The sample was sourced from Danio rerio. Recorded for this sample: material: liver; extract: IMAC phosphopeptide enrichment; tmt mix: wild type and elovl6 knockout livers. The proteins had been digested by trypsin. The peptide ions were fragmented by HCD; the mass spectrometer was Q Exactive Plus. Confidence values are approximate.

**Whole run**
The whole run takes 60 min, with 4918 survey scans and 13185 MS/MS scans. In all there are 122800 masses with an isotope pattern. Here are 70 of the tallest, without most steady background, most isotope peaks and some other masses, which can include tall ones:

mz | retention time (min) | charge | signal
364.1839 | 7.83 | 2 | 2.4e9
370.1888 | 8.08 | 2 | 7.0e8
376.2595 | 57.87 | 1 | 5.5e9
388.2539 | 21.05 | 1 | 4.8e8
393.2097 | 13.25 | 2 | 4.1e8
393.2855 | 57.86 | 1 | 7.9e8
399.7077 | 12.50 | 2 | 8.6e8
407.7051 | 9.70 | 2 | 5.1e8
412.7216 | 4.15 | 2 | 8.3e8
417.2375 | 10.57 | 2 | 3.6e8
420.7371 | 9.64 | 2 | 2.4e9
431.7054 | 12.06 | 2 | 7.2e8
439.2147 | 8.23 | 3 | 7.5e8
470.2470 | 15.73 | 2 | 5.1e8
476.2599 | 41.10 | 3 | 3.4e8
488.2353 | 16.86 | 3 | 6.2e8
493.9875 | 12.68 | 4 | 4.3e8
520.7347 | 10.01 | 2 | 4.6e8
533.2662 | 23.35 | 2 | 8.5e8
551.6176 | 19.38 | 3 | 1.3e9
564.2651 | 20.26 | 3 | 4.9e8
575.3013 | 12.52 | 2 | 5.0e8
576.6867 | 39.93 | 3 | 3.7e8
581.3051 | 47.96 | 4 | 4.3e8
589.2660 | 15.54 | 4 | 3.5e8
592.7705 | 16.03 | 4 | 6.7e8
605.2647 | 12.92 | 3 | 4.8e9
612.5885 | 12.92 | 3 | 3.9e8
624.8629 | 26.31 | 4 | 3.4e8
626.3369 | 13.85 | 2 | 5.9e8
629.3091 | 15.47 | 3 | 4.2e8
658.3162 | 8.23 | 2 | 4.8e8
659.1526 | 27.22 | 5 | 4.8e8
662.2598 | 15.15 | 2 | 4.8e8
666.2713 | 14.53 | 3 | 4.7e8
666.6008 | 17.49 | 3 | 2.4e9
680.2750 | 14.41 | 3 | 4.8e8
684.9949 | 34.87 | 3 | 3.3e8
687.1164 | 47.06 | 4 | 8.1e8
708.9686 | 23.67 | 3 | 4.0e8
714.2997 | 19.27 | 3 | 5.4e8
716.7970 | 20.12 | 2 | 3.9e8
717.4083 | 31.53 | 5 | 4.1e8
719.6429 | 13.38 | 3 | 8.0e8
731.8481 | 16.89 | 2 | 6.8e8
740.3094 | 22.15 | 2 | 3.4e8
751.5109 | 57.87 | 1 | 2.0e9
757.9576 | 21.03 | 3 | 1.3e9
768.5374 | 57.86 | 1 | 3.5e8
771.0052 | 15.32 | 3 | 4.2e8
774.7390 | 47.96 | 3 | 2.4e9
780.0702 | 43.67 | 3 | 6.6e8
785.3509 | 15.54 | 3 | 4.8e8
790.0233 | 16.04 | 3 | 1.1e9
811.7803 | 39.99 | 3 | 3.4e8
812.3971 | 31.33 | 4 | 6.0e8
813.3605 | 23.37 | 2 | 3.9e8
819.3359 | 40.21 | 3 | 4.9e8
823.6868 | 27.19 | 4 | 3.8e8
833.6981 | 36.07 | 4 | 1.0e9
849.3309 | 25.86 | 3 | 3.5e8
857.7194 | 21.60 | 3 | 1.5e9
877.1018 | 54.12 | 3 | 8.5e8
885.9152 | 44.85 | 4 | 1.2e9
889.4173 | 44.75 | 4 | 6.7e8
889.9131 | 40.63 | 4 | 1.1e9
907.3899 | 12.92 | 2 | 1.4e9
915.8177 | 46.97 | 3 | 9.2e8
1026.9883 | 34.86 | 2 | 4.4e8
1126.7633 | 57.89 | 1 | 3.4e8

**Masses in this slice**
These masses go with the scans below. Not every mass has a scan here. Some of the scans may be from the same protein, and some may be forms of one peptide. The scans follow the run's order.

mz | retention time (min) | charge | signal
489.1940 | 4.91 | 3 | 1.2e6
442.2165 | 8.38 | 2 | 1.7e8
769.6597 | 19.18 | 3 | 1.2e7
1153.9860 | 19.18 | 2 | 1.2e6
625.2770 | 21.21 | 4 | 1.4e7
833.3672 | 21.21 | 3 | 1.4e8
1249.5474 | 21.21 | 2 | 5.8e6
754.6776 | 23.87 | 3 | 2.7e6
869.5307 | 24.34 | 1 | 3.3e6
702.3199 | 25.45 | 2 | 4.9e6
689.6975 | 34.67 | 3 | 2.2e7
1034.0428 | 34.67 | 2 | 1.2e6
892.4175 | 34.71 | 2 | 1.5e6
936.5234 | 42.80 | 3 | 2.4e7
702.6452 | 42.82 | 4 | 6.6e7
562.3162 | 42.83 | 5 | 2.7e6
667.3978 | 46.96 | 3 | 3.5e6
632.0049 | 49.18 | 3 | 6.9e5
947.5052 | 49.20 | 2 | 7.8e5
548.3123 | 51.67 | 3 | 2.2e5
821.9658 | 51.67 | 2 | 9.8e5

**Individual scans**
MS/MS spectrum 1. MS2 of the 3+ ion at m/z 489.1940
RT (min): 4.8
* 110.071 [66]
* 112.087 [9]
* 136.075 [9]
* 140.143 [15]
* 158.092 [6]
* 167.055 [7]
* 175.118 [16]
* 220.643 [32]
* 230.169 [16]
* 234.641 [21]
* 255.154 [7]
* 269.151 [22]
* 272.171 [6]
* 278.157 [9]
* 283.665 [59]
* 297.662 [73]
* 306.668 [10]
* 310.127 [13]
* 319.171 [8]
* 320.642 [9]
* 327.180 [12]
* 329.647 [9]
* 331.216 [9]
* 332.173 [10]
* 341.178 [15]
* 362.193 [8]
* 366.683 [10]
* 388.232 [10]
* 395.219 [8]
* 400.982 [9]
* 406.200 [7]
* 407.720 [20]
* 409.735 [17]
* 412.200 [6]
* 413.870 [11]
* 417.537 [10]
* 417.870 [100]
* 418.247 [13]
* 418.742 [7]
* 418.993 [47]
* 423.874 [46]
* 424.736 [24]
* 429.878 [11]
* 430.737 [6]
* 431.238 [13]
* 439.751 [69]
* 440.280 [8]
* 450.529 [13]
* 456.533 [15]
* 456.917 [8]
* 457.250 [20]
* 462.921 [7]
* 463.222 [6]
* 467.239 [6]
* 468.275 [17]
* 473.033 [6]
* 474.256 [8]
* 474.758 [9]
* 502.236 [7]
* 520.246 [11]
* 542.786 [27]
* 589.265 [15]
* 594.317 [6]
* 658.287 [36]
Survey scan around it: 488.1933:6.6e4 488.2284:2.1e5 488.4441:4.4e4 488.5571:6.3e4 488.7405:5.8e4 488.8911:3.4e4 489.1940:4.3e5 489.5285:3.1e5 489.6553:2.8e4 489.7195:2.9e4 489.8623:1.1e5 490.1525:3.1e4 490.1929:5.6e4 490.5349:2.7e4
Peptide call: (tmt)-THS(ph)GSS(ph)GGSGSR (0.65); (tmt)-THSGS(ph)S(ph)GGSGSR (0.30)
From: Abl interactor 1a isoform X1 (abi1a, A0A8M3AND6)
Interpreted peaks (best match): b4-98^2 = 297.66, imm H = 110.07, b3-98^2 = 269.15, b2^2 = 234.64, b2 = 468.28, y1 = 175.12, tag ion = 230.17, y7-98 = 589.27, p-98^3 = 456.53, b5-98^2 = 341.18, y6 = 520.25, imm R-17 = 112.09, b1 = 331.22, a2 = 440.28, y3 = 319.17, y6-18 = 502.24, y4 = 406.20, y1-17 = 158.09, y5 = 463.22, b4-98 = 594.32

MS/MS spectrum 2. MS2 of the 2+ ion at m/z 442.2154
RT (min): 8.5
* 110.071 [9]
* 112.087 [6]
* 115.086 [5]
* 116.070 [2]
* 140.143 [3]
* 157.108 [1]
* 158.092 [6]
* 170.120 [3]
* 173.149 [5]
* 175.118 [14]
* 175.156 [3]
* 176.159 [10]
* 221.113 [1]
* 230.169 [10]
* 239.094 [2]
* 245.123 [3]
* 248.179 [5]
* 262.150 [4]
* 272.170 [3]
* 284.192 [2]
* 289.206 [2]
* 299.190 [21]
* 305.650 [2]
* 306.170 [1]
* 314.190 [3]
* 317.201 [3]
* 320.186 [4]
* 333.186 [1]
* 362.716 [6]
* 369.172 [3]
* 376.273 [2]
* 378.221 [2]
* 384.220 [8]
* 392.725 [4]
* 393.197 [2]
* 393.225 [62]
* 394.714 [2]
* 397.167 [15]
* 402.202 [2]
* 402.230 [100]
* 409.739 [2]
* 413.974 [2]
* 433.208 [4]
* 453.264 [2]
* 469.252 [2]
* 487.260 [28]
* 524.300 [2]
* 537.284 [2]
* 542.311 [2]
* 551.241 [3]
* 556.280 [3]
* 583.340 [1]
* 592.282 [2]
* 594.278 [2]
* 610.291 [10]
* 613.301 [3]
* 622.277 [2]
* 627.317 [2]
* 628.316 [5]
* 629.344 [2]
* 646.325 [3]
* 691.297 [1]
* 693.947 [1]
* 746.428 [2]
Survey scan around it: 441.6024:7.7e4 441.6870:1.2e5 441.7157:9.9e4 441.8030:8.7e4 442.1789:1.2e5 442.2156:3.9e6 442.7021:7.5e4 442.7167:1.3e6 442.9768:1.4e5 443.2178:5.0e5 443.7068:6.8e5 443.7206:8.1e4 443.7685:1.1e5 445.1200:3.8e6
Peptide call: no confident match

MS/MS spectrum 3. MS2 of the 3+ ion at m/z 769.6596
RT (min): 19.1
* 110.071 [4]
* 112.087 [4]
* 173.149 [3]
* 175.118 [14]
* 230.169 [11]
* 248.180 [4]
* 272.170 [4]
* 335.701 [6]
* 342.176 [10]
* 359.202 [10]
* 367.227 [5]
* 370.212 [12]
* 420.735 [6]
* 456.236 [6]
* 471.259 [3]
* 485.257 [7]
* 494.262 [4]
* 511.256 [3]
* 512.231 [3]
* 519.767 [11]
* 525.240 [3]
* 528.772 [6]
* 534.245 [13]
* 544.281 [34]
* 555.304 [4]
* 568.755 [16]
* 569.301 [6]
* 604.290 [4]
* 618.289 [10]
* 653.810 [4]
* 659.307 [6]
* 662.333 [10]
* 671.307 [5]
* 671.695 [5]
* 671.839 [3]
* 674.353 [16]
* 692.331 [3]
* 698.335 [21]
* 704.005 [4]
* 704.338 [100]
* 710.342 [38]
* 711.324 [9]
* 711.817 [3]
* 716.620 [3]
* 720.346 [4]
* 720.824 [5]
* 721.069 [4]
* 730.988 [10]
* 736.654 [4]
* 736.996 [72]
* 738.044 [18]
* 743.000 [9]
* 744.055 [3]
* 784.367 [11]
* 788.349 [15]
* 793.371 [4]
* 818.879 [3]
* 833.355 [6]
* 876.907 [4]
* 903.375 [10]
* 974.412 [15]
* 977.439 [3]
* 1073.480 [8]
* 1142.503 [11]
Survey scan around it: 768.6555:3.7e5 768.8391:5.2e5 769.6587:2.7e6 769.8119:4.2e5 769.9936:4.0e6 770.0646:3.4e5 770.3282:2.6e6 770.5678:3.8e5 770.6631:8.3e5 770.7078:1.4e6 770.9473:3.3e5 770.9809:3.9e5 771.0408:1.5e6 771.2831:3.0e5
Peptide call: (tmt)-HFRS(ph)TES(ph)VADEDGQPSR (0.95)
From: non-specific serine/threonine protein kinase (mast3a, A0A8M9PPY9)
Interpreted peaks: p-98^3 = 737.00, y5 = 544.28, b7-98^2 = 568.76, y9 = 974.41, y7 = 788.35, y1 = 175.12, b6^2 = 534.25, b4-98^2 = 370.21, y11-98 = 1142.50, tag ion = 230.17, y3 = 359.20, y8 = 903.38, b8-98^2 = 618.29, y3-17 = 342.18, b10-98^2 = 711.32, y10 = 1073.48, b6-98^2 = 485.26, b12-98^2 = 833.36, y6 = 659.31, b3^2 = 335.70, b5-98^2 = 420.74, b1 = 367.23, imm R-17 = 112.09, imm H = 110.07, b9-98^2 = 653.81, b6-18^2 = 525.24

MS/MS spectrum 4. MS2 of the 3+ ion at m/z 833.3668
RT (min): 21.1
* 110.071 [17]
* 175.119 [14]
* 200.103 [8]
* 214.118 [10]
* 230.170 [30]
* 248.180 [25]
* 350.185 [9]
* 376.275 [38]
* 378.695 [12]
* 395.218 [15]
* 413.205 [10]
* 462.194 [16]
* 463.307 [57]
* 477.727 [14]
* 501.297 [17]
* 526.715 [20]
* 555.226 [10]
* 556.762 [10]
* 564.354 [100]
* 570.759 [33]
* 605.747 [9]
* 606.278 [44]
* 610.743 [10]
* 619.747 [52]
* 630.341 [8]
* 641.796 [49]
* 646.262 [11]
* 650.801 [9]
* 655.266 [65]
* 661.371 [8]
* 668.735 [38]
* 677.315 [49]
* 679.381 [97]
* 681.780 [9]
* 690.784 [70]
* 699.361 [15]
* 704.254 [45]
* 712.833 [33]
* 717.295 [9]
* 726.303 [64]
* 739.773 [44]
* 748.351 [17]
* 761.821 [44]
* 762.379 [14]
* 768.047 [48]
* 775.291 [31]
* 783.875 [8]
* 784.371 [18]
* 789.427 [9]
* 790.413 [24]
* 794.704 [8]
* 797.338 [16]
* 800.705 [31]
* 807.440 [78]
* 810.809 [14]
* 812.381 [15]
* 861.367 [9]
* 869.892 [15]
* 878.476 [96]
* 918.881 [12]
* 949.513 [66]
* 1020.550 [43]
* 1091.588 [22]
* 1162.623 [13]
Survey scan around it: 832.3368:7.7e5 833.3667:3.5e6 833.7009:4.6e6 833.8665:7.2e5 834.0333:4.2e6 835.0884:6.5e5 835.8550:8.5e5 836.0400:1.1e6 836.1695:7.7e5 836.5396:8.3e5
Peptide call: (tmt)-RDES(ph)GS(ph)EGEAAAAAQDTSK(tmt) (0.99)
From: H/ACA ribonucleoprotein complex subunit DKC1 (dkc1, F1Q749)
Interpreted peaks: y3 = 564.35, y4 = 679.38, y6 = 878.48, y5 = 807.44, b11-98^2 = 690.78, y7 = 949.51, b10-98^2 = 655.27, b12-98^2 = 726.30, y2 = 463.31, b9-98^2 = 619.75, b10^2 = 704.25, b11^2 = 739.77, b13-98^2 = 761.82, y8 = 1020.55, y1 = 376.28, b9^2 = 668.74, b12^2 = 775.29, p-98^3 = 800.71, tag ion = 230.17, y5-17 = 790.41, y9 = 1091.59, b7-98^2 = 526.72, b2 = 501.30, b6-98^2 = 462.19, b4 = 797.34, y5-18^2 = 395.22, b4-98 = 699.36, b13^2 = 810.81, y10 = 1162.62, b5-98^2 = 378.70, b16-98^2 = 918.88, internal AAA = 214.12, b8-98^2 = 555.23, b4-98^2 = 350.19, y5-18 = 789.43, b15-98^2 = 861.37, b3 = 630.34, y4-18 = 661.37, internal AQ = 200.10

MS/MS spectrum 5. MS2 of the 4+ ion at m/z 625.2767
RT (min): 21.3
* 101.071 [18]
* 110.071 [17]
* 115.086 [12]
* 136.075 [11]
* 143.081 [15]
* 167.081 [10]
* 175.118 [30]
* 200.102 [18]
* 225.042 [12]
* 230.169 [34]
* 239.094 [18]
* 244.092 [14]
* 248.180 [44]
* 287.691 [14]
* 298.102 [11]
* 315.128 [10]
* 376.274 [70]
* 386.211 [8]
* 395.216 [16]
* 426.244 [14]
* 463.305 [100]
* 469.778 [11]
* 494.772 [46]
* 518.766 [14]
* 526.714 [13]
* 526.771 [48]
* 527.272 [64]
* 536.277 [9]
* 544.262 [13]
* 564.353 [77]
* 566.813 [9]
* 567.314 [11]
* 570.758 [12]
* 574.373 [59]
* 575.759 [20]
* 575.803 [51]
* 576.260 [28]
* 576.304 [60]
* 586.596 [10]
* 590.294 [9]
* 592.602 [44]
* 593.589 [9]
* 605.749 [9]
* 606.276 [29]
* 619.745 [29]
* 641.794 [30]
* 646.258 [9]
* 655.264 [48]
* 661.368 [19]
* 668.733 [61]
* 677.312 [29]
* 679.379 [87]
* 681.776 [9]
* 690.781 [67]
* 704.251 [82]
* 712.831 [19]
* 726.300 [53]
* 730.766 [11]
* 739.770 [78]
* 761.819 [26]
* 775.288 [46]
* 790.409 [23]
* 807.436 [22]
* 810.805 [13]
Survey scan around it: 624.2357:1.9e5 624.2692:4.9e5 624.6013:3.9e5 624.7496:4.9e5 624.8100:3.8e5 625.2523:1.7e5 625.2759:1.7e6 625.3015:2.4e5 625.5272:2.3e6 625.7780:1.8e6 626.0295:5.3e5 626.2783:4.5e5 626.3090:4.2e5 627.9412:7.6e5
The same neutral mass as scan 4, in a different charge state and at about the same time. The peaks in common include that scan's b11^2, b12^2, b13^2, y1, y2, y3, y4 and y5.
Peptide call: (tmt)-RDES(ph)GS(ph)EGEAAAAAQDTSK(tmt) (0.99)
From: H/ACA ribonucleoprotein complex subunit DKC1 (dkc1, F1Q749)
Interpreted peaks: y2 = 463.31, y4 = 679.38, b10^2 = 704.25, b11^2 = 739.77, y3 = 564.35, y1 = 376.27, b11-98^2 = 690.78, b9^2 = 668.73, b12-98^2 = 726.30, b10-98^2 = 655.26, b12^2 = 775.29, tag ion = 230.17, b9-98^2 = 619.75, b13-98^2 = 761.82, y5-17 = 790.41, y5 = 807.44, y4-18 = 661.37, internal AQ = 200.10, imm Q = 101.07, y5-18^2 = 395.22, internal AA = 143.08, internal QD = 244.09, b7-98^2 = 526.71, b13^2 = 810.81, internal AA-28 = 115.09, b11-18^2 = 730.77, internal AQD = 315.13

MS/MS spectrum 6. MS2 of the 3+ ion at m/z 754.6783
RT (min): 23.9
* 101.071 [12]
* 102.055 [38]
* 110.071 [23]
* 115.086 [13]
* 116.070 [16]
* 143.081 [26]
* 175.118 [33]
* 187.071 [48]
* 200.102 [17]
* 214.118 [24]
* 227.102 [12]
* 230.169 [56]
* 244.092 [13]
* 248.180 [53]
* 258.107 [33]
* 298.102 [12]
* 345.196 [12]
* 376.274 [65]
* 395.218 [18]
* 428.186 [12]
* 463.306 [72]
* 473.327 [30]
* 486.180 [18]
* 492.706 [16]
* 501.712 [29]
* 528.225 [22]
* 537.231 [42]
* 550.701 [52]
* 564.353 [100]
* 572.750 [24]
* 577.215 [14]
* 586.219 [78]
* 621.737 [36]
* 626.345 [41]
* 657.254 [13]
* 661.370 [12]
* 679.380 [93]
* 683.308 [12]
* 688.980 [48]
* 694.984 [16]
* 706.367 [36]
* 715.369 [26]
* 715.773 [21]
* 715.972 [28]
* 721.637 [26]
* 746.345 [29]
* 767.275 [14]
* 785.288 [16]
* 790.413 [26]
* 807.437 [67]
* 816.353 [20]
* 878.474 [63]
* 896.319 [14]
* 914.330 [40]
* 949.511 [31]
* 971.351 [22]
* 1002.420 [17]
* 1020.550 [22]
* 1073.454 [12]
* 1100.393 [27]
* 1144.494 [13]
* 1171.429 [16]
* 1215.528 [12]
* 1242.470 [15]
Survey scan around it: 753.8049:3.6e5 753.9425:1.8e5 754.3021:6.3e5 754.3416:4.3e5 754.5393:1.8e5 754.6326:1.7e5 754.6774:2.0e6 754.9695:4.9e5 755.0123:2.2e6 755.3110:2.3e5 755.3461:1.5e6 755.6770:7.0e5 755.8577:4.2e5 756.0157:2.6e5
Relative to scan 5, the neutral mass is about 236.06 Da lighter. Shared peaks include that scan's y1, y2, y3, y4 and y5.
Peptide call: (tmt)-DES(ph)GSEGEAAAAAQDTSK(tmt) (0.98)
From: H/ACA ribonucleoprotein complex subunit DKC1 (dkc1, F1Q749)
Interpreted peaks: y3 = 564.35, y4 = 679.38, y2 = 463.31, y5 = 807.44, y1 = 376.27, y6 = 878.47, tag ion = 230.17, internal EG = 187.07, b6 = 914.33, imm E = 102.06, internal GEA = 258.11, y7 = 949.51, b8 = 1100.39, internal AA = 143.08, y5-17 = 790.41, internal AAA = 214.12, b7 = 971.35, y8 = 1020.55, b6-98 = 816.35, y5-18^2 = 395.22, internal AQ = 200.10, b8-98 = 1002.42, b5 = 785.29, b9 = 1171.43, b10 = 1242.47, b5-18 = 767.28, b6-18 = 896.32, internal AA-28 = 115.09, b10-98 = 1144.49, internal QD = 244.09, b9-98 = 1073.45, y4-18 = 661.37, b1 = 345.20, imm Q = 101.07, b11-98 = 1215.53

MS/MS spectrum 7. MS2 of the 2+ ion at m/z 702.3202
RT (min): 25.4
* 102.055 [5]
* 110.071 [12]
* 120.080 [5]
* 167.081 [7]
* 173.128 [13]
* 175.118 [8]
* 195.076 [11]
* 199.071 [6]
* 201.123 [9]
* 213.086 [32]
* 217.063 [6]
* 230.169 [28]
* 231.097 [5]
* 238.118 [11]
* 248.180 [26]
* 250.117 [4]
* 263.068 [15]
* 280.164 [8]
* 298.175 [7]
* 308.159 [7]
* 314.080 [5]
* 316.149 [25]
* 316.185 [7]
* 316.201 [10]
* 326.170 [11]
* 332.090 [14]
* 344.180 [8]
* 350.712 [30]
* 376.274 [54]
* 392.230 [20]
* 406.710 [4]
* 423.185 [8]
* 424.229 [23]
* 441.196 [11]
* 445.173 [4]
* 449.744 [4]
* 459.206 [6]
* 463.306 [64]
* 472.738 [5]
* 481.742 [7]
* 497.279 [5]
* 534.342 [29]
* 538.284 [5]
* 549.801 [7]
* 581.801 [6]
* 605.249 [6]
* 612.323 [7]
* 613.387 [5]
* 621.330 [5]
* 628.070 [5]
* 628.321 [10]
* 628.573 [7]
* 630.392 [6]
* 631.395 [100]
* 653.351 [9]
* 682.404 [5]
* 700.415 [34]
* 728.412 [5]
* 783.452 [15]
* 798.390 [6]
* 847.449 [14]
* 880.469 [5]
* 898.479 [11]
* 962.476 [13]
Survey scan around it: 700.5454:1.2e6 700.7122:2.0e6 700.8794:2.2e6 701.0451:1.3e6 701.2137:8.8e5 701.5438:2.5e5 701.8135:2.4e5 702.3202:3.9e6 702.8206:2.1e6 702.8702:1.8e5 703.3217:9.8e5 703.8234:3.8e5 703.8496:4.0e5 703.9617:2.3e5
Peptide call: (ac)-TSLDM(ox)S(ph)PASK(tmt) (0.99)
From: Proteasome activator complex subunit 1 (psme1, Q9PTH5)
Interpreted peaks: y4 = 631.40, y2 = 463.31, y1 = 376.27, y5-98 = 700.42, b2-18 = 213.09, y5-98^2 = 350.71, y3 = 534.34, tag ion = 230.17, internal SLD = 316.15, y6-98^2 = 424.23, internal DM(ox) = 263.07, y6-98 = 847.45, internal SL-28 = 173.13, y7-98 = 962.48, b4-18 = 441.20, b3-18 = 326.17, internal SL = 201.12, b3 = 344.18, y7-98^2 = 481.74, a3 = 316.19, b4 = 459.21, y5 = 798.39, y9-98^2 = 581.80, b2 = 231.10, y8-98^2 = 538.28, y4-18 = 613.39

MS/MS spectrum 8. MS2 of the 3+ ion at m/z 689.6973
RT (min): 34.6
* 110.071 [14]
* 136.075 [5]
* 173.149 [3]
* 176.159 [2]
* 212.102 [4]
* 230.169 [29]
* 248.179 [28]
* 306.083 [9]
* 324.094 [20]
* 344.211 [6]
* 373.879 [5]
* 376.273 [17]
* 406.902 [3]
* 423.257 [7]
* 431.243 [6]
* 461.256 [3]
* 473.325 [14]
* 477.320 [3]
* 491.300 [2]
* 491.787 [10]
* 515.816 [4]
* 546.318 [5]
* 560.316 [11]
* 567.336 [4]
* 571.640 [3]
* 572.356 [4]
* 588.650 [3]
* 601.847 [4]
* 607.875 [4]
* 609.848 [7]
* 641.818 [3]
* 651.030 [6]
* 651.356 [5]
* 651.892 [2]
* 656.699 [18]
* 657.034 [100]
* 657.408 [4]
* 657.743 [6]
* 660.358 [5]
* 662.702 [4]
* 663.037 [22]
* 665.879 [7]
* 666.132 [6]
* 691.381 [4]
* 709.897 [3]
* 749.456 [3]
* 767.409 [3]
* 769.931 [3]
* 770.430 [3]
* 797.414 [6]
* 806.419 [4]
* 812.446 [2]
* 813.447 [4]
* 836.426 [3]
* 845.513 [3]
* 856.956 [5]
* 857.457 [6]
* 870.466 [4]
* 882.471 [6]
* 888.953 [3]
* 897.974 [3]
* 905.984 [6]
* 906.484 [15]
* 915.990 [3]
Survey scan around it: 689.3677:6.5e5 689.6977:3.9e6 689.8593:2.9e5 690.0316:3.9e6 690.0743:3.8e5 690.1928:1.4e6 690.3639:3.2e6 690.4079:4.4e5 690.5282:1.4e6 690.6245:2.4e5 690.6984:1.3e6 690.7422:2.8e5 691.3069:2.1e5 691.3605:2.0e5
Peptide call: (tmt)-NSPTFK(tmt)S(ph)FEDK(tmt) (0.98)
From: Tpd52 like 2b isoform X1 (tpd52l2b, A0A8M9PWB5)
Interpreted peaks: p-98^3 = 657.03, tag ion = 230.17, y1 = 376.27, b1 = 344.21, b2 = 431.24, b10-98^2 = 797.41, b7-98^2 = 601.85, b6^2 = 567.34, y10-98^2 = 813.45, y9-98^2 13C = 770.43, y9-98^2 = 769.93, y4 = 767.41, y5-98 = 836.43, y2 = 491.30

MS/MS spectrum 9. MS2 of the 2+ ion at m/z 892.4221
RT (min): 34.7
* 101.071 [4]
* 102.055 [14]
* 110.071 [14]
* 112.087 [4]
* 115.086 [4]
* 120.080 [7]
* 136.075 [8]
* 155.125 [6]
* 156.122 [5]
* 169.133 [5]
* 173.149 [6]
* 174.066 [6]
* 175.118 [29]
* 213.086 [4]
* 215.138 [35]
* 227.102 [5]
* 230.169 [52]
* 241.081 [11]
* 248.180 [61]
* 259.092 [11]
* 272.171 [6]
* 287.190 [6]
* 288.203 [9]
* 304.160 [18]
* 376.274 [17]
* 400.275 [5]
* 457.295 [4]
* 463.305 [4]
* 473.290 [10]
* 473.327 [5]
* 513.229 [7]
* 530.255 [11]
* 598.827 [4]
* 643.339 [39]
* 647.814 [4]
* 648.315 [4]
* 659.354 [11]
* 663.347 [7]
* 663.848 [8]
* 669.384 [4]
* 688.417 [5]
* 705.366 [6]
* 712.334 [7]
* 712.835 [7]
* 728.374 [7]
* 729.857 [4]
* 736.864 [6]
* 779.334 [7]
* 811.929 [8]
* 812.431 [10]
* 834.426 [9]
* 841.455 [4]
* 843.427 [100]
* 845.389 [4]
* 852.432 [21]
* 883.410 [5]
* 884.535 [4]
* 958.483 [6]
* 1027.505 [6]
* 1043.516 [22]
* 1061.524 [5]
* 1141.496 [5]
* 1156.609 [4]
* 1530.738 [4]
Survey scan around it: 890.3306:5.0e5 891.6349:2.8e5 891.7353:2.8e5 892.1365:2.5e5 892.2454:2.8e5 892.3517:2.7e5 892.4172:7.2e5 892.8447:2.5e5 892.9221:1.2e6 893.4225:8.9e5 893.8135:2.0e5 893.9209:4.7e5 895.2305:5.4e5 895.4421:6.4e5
Peptide call: (tmt)-GLGSDS(ph)ISDLPEER (0.98)
From: Tpd52 like 2b isoform X1 (tpd52l2b, A0A8M9PWB5)
Interpreted peaks: p-98^2 = 843.43, tag ion = 230.17, y5 = 643.34, y1 = 175.12, b9-98 = 1043.52, y2 = 304.16, imm E = 102.06, b5 = 659.35, y4 = 530.26, b6-98 = 728.37, y4-17 = 513.23, b1 = 287.19, y9-98 = 1027.51, y8 = 958.48, b9 = 1141.50, p-18^2 = 883.41, b2 = 400.28, imm R-17 = 112.09, b7-98 = 841.46, b10-98 = 1156.61, b3 = 457.30

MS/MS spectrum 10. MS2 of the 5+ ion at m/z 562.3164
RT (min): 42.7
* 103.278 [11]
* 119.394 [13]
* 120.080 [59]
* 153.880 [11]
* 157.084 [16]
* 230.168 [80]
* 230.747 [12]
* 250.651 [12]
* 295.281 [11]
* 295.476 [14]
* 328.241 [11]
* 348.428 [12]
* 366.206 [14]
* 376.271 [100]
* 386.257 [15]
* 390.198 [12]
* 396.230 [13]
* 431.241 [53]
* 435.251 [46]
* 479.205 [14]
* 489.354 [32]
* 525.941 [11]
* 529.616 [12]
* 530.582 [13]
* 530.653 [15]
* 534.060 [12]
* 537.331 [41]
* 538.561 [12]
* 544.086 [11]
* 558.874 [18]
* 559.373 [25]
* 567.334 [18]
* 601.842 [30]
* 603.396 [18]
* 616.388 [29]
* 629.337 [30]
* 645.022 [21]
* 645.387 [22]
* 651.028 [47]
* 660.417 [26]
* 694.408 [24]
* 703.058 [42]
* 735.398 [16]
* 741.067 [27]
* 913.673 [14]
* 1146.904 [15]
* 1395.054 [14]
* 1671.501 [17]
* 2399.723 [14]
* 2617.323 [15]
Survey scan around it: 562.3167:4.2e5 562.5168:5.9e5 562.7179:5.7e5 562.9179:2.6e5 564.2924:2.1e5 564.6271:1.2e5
Relative to scan 8, this peptide measures about 740.48 Da heavier. The peaks in common include scan 8's b2, b6^2 and y1.
Peptide call: (tmt)-NSPTFK(tmt)S(ph)FEDK(tmt)VGNIK(tmt) (0.99)
From: Tpd52 like 2b isoform X1 (tpd52l2b, A0A8M9PWB5)
Interpreted peaks: y1 = 376.27, tag ion = 230.17, imm F = 120.08, b2 = 431.24, y2 = 489.35, b7-98^2 = 601.84, b4 = 629.34, y7^2 = 616.39, y4 = 660.42, y6^2 13C = 559.37, y6^2 = 558.87, b6^2 = 567.33, y3 = 603.40

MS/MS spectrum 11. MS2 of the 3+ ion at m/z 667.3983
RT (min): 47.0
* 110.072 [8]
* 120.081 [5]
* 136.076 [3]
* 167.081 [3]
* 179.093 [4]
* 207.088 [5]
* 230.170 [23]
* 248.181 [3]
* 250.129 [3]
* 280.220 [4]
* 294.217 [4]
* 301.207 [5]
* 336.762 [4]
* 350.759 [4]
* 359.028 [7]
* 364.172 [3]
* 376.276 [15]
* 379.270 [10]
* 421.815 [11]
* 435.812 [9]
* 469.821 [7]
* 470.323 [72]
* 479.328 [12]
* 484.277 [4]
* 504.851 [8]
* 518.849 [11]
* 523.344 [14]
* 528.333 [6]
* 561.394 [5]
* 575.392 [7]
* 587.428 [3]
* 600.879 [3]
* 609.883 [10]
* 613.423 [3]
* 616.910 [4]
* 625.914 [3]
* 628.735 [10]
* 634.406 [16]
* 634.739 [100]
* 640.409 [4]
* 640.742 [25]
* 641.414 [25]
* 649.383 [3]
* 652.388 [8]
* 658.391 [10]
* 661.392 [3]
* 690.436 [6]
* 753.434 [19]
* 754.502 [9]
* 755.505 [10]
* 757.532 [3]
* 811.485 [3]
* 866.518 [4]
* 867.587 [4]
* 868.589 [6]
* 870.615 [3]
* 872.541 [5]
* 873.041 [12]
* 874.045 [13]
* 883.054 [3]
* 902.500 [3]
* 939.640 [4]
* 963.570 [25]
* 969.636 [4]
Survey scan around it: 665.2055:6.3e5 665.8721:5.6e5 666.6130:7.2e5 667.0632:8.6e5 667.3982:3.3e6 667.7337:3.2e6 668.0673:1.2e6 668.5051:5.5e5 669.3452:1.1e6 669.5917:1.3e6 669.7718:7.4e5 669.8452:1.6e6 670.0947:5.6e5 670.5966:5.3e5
Peptide call: (tmt)-K(tmt)LGLS(ph)PLTEFK(tmt) (0.99)
From: Tpd52 like 2b isoform X1 (tpd52l2b, A0A8M9PWB5)
Interpreted peaks: p-98^3 = 634.74, b5-98^2 = 470.32, y6 = 963.57, tag ion = 230.17, y4 = 753.43, y1 = 376.28, y2 = 523.34, b6-98^2 = 518.85, b3^2 = 379.27, y10-98^2 = 658.39, b4^2 = 435.81, y3 = 652.39, b7-98^2 = 575.39, b9-98^2 = 690.44, imm F = 120.08, b5-98 = 939.64, b1^2 = 294.22, y5 = 866.52, b2^2 = 350.76, b8-98^2 = 625.91, p-18^3 = 661.39, b4 = 870.62, b3 = 757.53, b1 = 587.43

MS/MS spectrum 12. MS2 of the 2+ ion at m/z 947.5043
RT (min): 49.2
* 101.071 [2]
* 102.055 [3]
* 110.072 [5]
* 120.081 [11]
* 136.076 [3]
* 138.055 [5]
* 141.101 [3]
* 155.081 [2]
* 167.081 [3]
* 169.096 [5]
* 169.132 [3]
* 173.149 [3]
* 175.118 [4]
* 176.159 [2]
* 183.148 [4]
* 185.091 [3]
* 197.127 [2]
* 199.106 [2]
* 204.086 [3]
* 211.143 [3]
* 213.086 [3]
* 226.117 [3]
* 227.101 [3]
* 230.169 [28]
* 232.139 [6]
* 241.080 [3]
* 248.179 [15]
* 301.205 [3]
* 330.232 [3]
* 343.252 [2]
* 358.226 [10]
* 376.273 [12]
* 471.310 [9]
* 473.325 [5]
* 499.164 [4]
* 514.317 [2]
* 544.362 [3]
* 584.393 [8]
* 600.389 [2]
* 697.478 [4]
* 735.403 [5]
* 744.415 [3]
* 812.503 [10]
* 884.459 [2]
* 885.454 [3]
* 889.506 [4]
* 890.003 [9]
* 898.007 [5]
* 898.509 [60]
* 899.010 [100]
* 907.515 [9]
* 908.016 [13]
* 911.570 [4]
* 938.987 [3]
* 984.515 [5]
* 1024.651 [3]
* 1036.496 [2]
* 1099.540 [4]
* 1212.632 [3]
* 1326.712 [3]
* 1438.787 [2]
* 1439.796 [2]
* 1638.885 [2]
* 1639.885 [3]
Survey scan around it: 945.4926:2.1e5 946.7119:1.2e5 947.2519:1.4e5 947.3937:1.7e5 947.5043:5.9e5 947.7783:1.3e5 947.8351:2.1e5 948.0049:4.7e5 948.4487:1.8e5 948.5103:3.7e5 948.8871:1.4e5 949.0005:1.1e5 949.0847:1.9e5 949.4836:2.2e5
Peptide call: (tmt)-QLLLDVLQSQQS(ph)GR (0.55); (tmt)-QLLLDVLQS(ph)QQSGR (0.45)
From: Phosphorylase b kinase regulatory subunit (phkb, A0A8M2BDU6)
Interpreted peaks (best match): p-98^2 13C = 899.01, p-98^2 = 898.51, tag ion = 230.17, b1 = 358.23, b5 = 812.50, b2 = 471.31, b3 = 584.39, y2 = 232.14, y9-98 = 984.52, y1 = 175.12, b6 = 911.57, b4 = 697.48, y10-98 = 1099.54, y11-98 = 1212.63, y8-98 = 885.45, p-17^2 = 938.99, b7 = 1024.65, a1 = 330.23, y13-98 13C = 1439.80, y13-98 = 1438.79, imm Q = 101.07

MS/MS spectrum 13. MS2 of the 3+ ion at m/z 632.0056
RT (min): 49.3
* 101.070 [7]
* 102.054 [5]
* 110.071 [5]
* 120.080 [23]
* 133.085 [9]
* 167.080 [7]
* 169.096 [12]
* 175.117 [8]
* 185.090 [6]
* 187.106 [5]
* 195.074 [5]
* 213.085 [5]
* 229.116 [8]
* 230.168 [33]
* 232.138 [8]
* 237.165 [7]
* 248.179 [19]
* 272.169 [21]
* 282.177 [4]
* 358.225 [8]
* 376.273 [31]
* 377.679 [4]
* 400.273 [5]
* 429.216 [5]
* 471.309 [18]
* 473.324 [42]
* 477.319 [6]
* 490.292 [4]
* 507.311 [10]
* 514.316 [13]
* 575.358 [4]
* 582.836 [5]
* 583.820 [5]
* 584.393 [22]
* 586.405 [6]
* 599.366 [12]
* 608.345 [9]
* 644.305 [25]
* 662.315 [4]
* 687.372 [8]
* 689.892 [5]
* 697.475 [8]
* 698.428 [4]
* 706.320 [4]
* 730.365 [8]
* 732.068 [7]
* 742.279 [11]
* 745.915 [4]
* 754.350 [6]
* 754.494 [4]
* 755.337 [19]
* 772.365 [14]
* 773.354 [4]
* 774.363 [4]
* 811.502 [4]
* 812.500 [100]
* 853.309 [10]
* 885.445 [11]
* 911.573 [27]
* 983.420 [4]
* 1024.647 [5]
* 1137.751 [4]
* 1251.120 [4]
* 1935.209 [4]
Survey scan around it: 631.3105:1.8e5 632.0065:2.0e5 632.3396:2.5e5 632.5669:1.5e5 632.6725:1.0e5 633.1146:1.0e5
Peptide call: (tmt)-QLLLDVLQSQQS(ph)GR (0.95)
From: Phosphorylase b kinase regulatory subunit (phkb, A0A8M2BDU6)
Interpreted peaks: b5 = 812.50, tag ion = 230.17, b6 = 911.57, y6-98 = 644.31, b3 = 584.39, b2 = 471.31, y7-98 = 772.37, y6 = 742.28, y8-98 = 885.45, y7-17 = 853.31, b4 = 697.48, y1 = 175.12, y2 = 232.14, b1 = 358.23, imm Q = 101.07, y4-98 = 429.22, b7 = 1024.65, y8 = 983.42

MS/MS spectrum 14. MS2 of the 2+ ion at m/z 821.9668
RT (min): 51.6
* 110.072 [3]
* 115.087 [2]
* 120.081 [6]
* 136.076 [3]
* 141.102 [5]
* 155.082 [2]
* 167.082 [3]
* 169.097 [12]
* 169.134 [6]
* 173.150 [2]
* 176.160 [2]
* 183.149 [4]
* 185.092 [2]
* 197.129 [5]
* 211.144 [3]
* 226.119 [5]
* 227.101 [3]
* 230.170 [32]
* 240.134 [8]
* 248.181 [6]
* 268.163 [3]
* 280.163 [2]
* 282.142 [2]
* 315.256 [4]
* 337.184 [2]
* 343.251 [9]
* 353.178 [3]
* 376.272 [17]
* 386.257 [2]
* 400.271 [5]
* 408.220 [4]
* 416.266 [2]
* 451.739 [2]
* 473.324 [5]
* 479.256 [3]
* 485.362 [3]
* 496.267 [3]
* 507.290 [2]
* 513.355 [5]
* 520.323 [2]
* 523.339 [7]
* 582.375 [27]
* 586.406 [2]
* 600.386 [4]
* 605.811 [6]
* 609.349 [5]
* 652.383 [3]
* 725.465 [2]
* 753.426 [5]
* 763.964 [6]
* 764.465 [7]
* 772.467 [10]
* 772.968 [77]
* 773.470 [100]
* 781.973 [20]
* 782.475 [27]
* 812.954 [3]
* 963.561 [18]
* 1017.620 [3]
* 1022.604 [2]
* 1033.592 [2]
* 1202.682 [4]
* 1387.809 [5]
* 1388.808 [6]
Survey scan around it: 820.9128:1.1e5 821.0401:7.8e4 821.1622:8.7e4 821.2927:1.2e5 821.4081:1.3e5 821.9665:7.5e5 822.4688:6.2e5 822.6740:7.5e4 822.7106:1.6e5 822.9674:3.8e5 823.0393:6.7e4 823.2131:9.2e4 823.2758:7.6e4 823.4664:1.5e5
Relative to scan 11, the neutral mass is about 357.25 Da lighter. Shared peaks include scan 11's y1, y2, y3, y4 and y6. Moved by the same mass: scan 11's b3 to 400.27 (b2 here), b4 to 513.36 (b3 here).
Peptide call: (tmt)-LGLS(ph)PLTEFK(tmt) (0.99)
From: Tpd52 like 2b isoform X1 (tpd52l2b, A0A8M9PWB5)
Interpreted peaks: p-98^2 13C = 773.47, p-98^2 = 772.97, tag ion = 230.17, b4-98 = 582.38, y6 = 963.56, y1 = 376.27, b1 = 343.25, y2 = 523.34, imm F = 120.08, b3 = 513.36, b2 = 400.27, y4 = 753.43, a1 = 315.26, y9-98 = 1202.68, p-18^2 = 812.95, a3 = 485.36, y3 = 652.38, b8-98 = 1022.60

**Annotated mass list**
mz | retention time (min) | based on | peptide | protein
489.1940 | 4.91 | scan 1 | (tmt)-THS(ph)GSS(ph)GGSGSR (site uncertain) | abi1a
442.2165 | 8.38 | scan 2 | unknown | -
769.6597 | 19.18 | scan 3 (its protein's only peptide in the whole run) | (tmt)-HFRS(ph)TES(ph)VADEDGQPSR | mast3a (rests on one peptide)
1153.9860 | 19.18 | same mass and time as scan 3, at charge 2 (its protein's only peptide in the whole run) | (tmt)-HFRS(ph)TES(ph)VADEDGQPSR | mast3a (rests on one peptide)
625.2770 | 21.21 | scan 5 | (tmt)-RDES(ph)GS(ph)EGEAAAAAQDTSK(tmt) | dkc1
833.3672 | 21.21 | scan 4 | (tmt)-RDES(ph)GS(ph)EGEAAAAAQDTSK(tmt) | dkc1
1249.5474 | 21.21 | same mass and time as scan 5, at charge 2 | (tmt)-RDES(ph)GS(ph)EGEAAAAAQDTSK(tmt) | dkc1
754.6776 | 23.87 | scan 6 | (tmt)-DES(ph)GSEGEAAAAAQDTSK(tmt) | dkc1
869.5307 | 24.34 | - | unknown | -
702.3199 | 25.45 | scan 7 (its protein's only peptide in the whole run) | (ac)-TSLDM(ox)S(ph)PASK(tmt) | psme1 (rests on one peptide)
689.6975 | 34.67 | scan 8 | (tmt)-NSPTFK(tmt)S(ph)FEDK(tmt) | tpd52l2b
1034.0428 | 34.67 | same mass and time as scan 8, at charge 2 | (tmt)-NSPTFK(tmt)S(ph)FEDK(tmt) | tpd52l2b
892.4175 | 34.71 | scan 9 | (tmt)-GLGSDS(ph)ISDLPEER | tpd52l2b
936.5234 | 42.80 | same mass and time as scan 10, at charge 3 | (tmt)-NSPTFK(tmt)S(ph)FEDK(tmt)VGNIK(tmt) | tpd52l2b
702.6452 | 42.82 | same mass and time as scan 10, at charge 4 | (tmt)-NSPTFK(tmt)S(ph)FEDK(tmt)VGNIK(tmt) | tpd52l2b
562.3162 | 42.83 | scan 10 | (tmt)-NSPTFK(tmt)S(ph)FEDK(tmt)VGNIK(tmt) | tpd52l2b
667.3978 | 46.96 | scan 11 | (tmt)-K(tmt)LGLS(ph)PLTEFK(tmt) | tpd52l2b
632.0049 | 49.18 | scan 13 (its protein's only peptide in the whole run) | (tmt)-QLLLDVLQSQQS(ph)GR | phkb (rests on one peptide)
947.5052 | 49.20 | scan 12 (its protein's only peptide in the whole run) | (tmt)-QLLLDVLQSQQS(ph)GR (site uncertain) | phkb (rests on one peptide)
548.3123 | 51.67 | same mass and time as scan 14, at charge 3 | (tmt)-LGLS(ph)PLTEFK(tmt) | tpd52l2b
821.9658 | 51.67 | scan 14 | (tmt)-LGLS(ph)PLTEFK(tmt) | tpd52l2b

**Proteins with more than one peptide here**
- Scans 4, 5 and 6: 2 peptides of H/ACA ribonucleoprotein complex subunit DKC1 (dkc1, F1Q749). These scans cover residues 431-449 of its 506 residues.
- Scans 8, 9, 10, 11 and 14: 5 peptides of Tpd52 like 2b isoform X1 (tpd52l2b, A0A8M9PWB5). These scans cover residues 16-29, 82-92 and 202-217 of its 245 residues.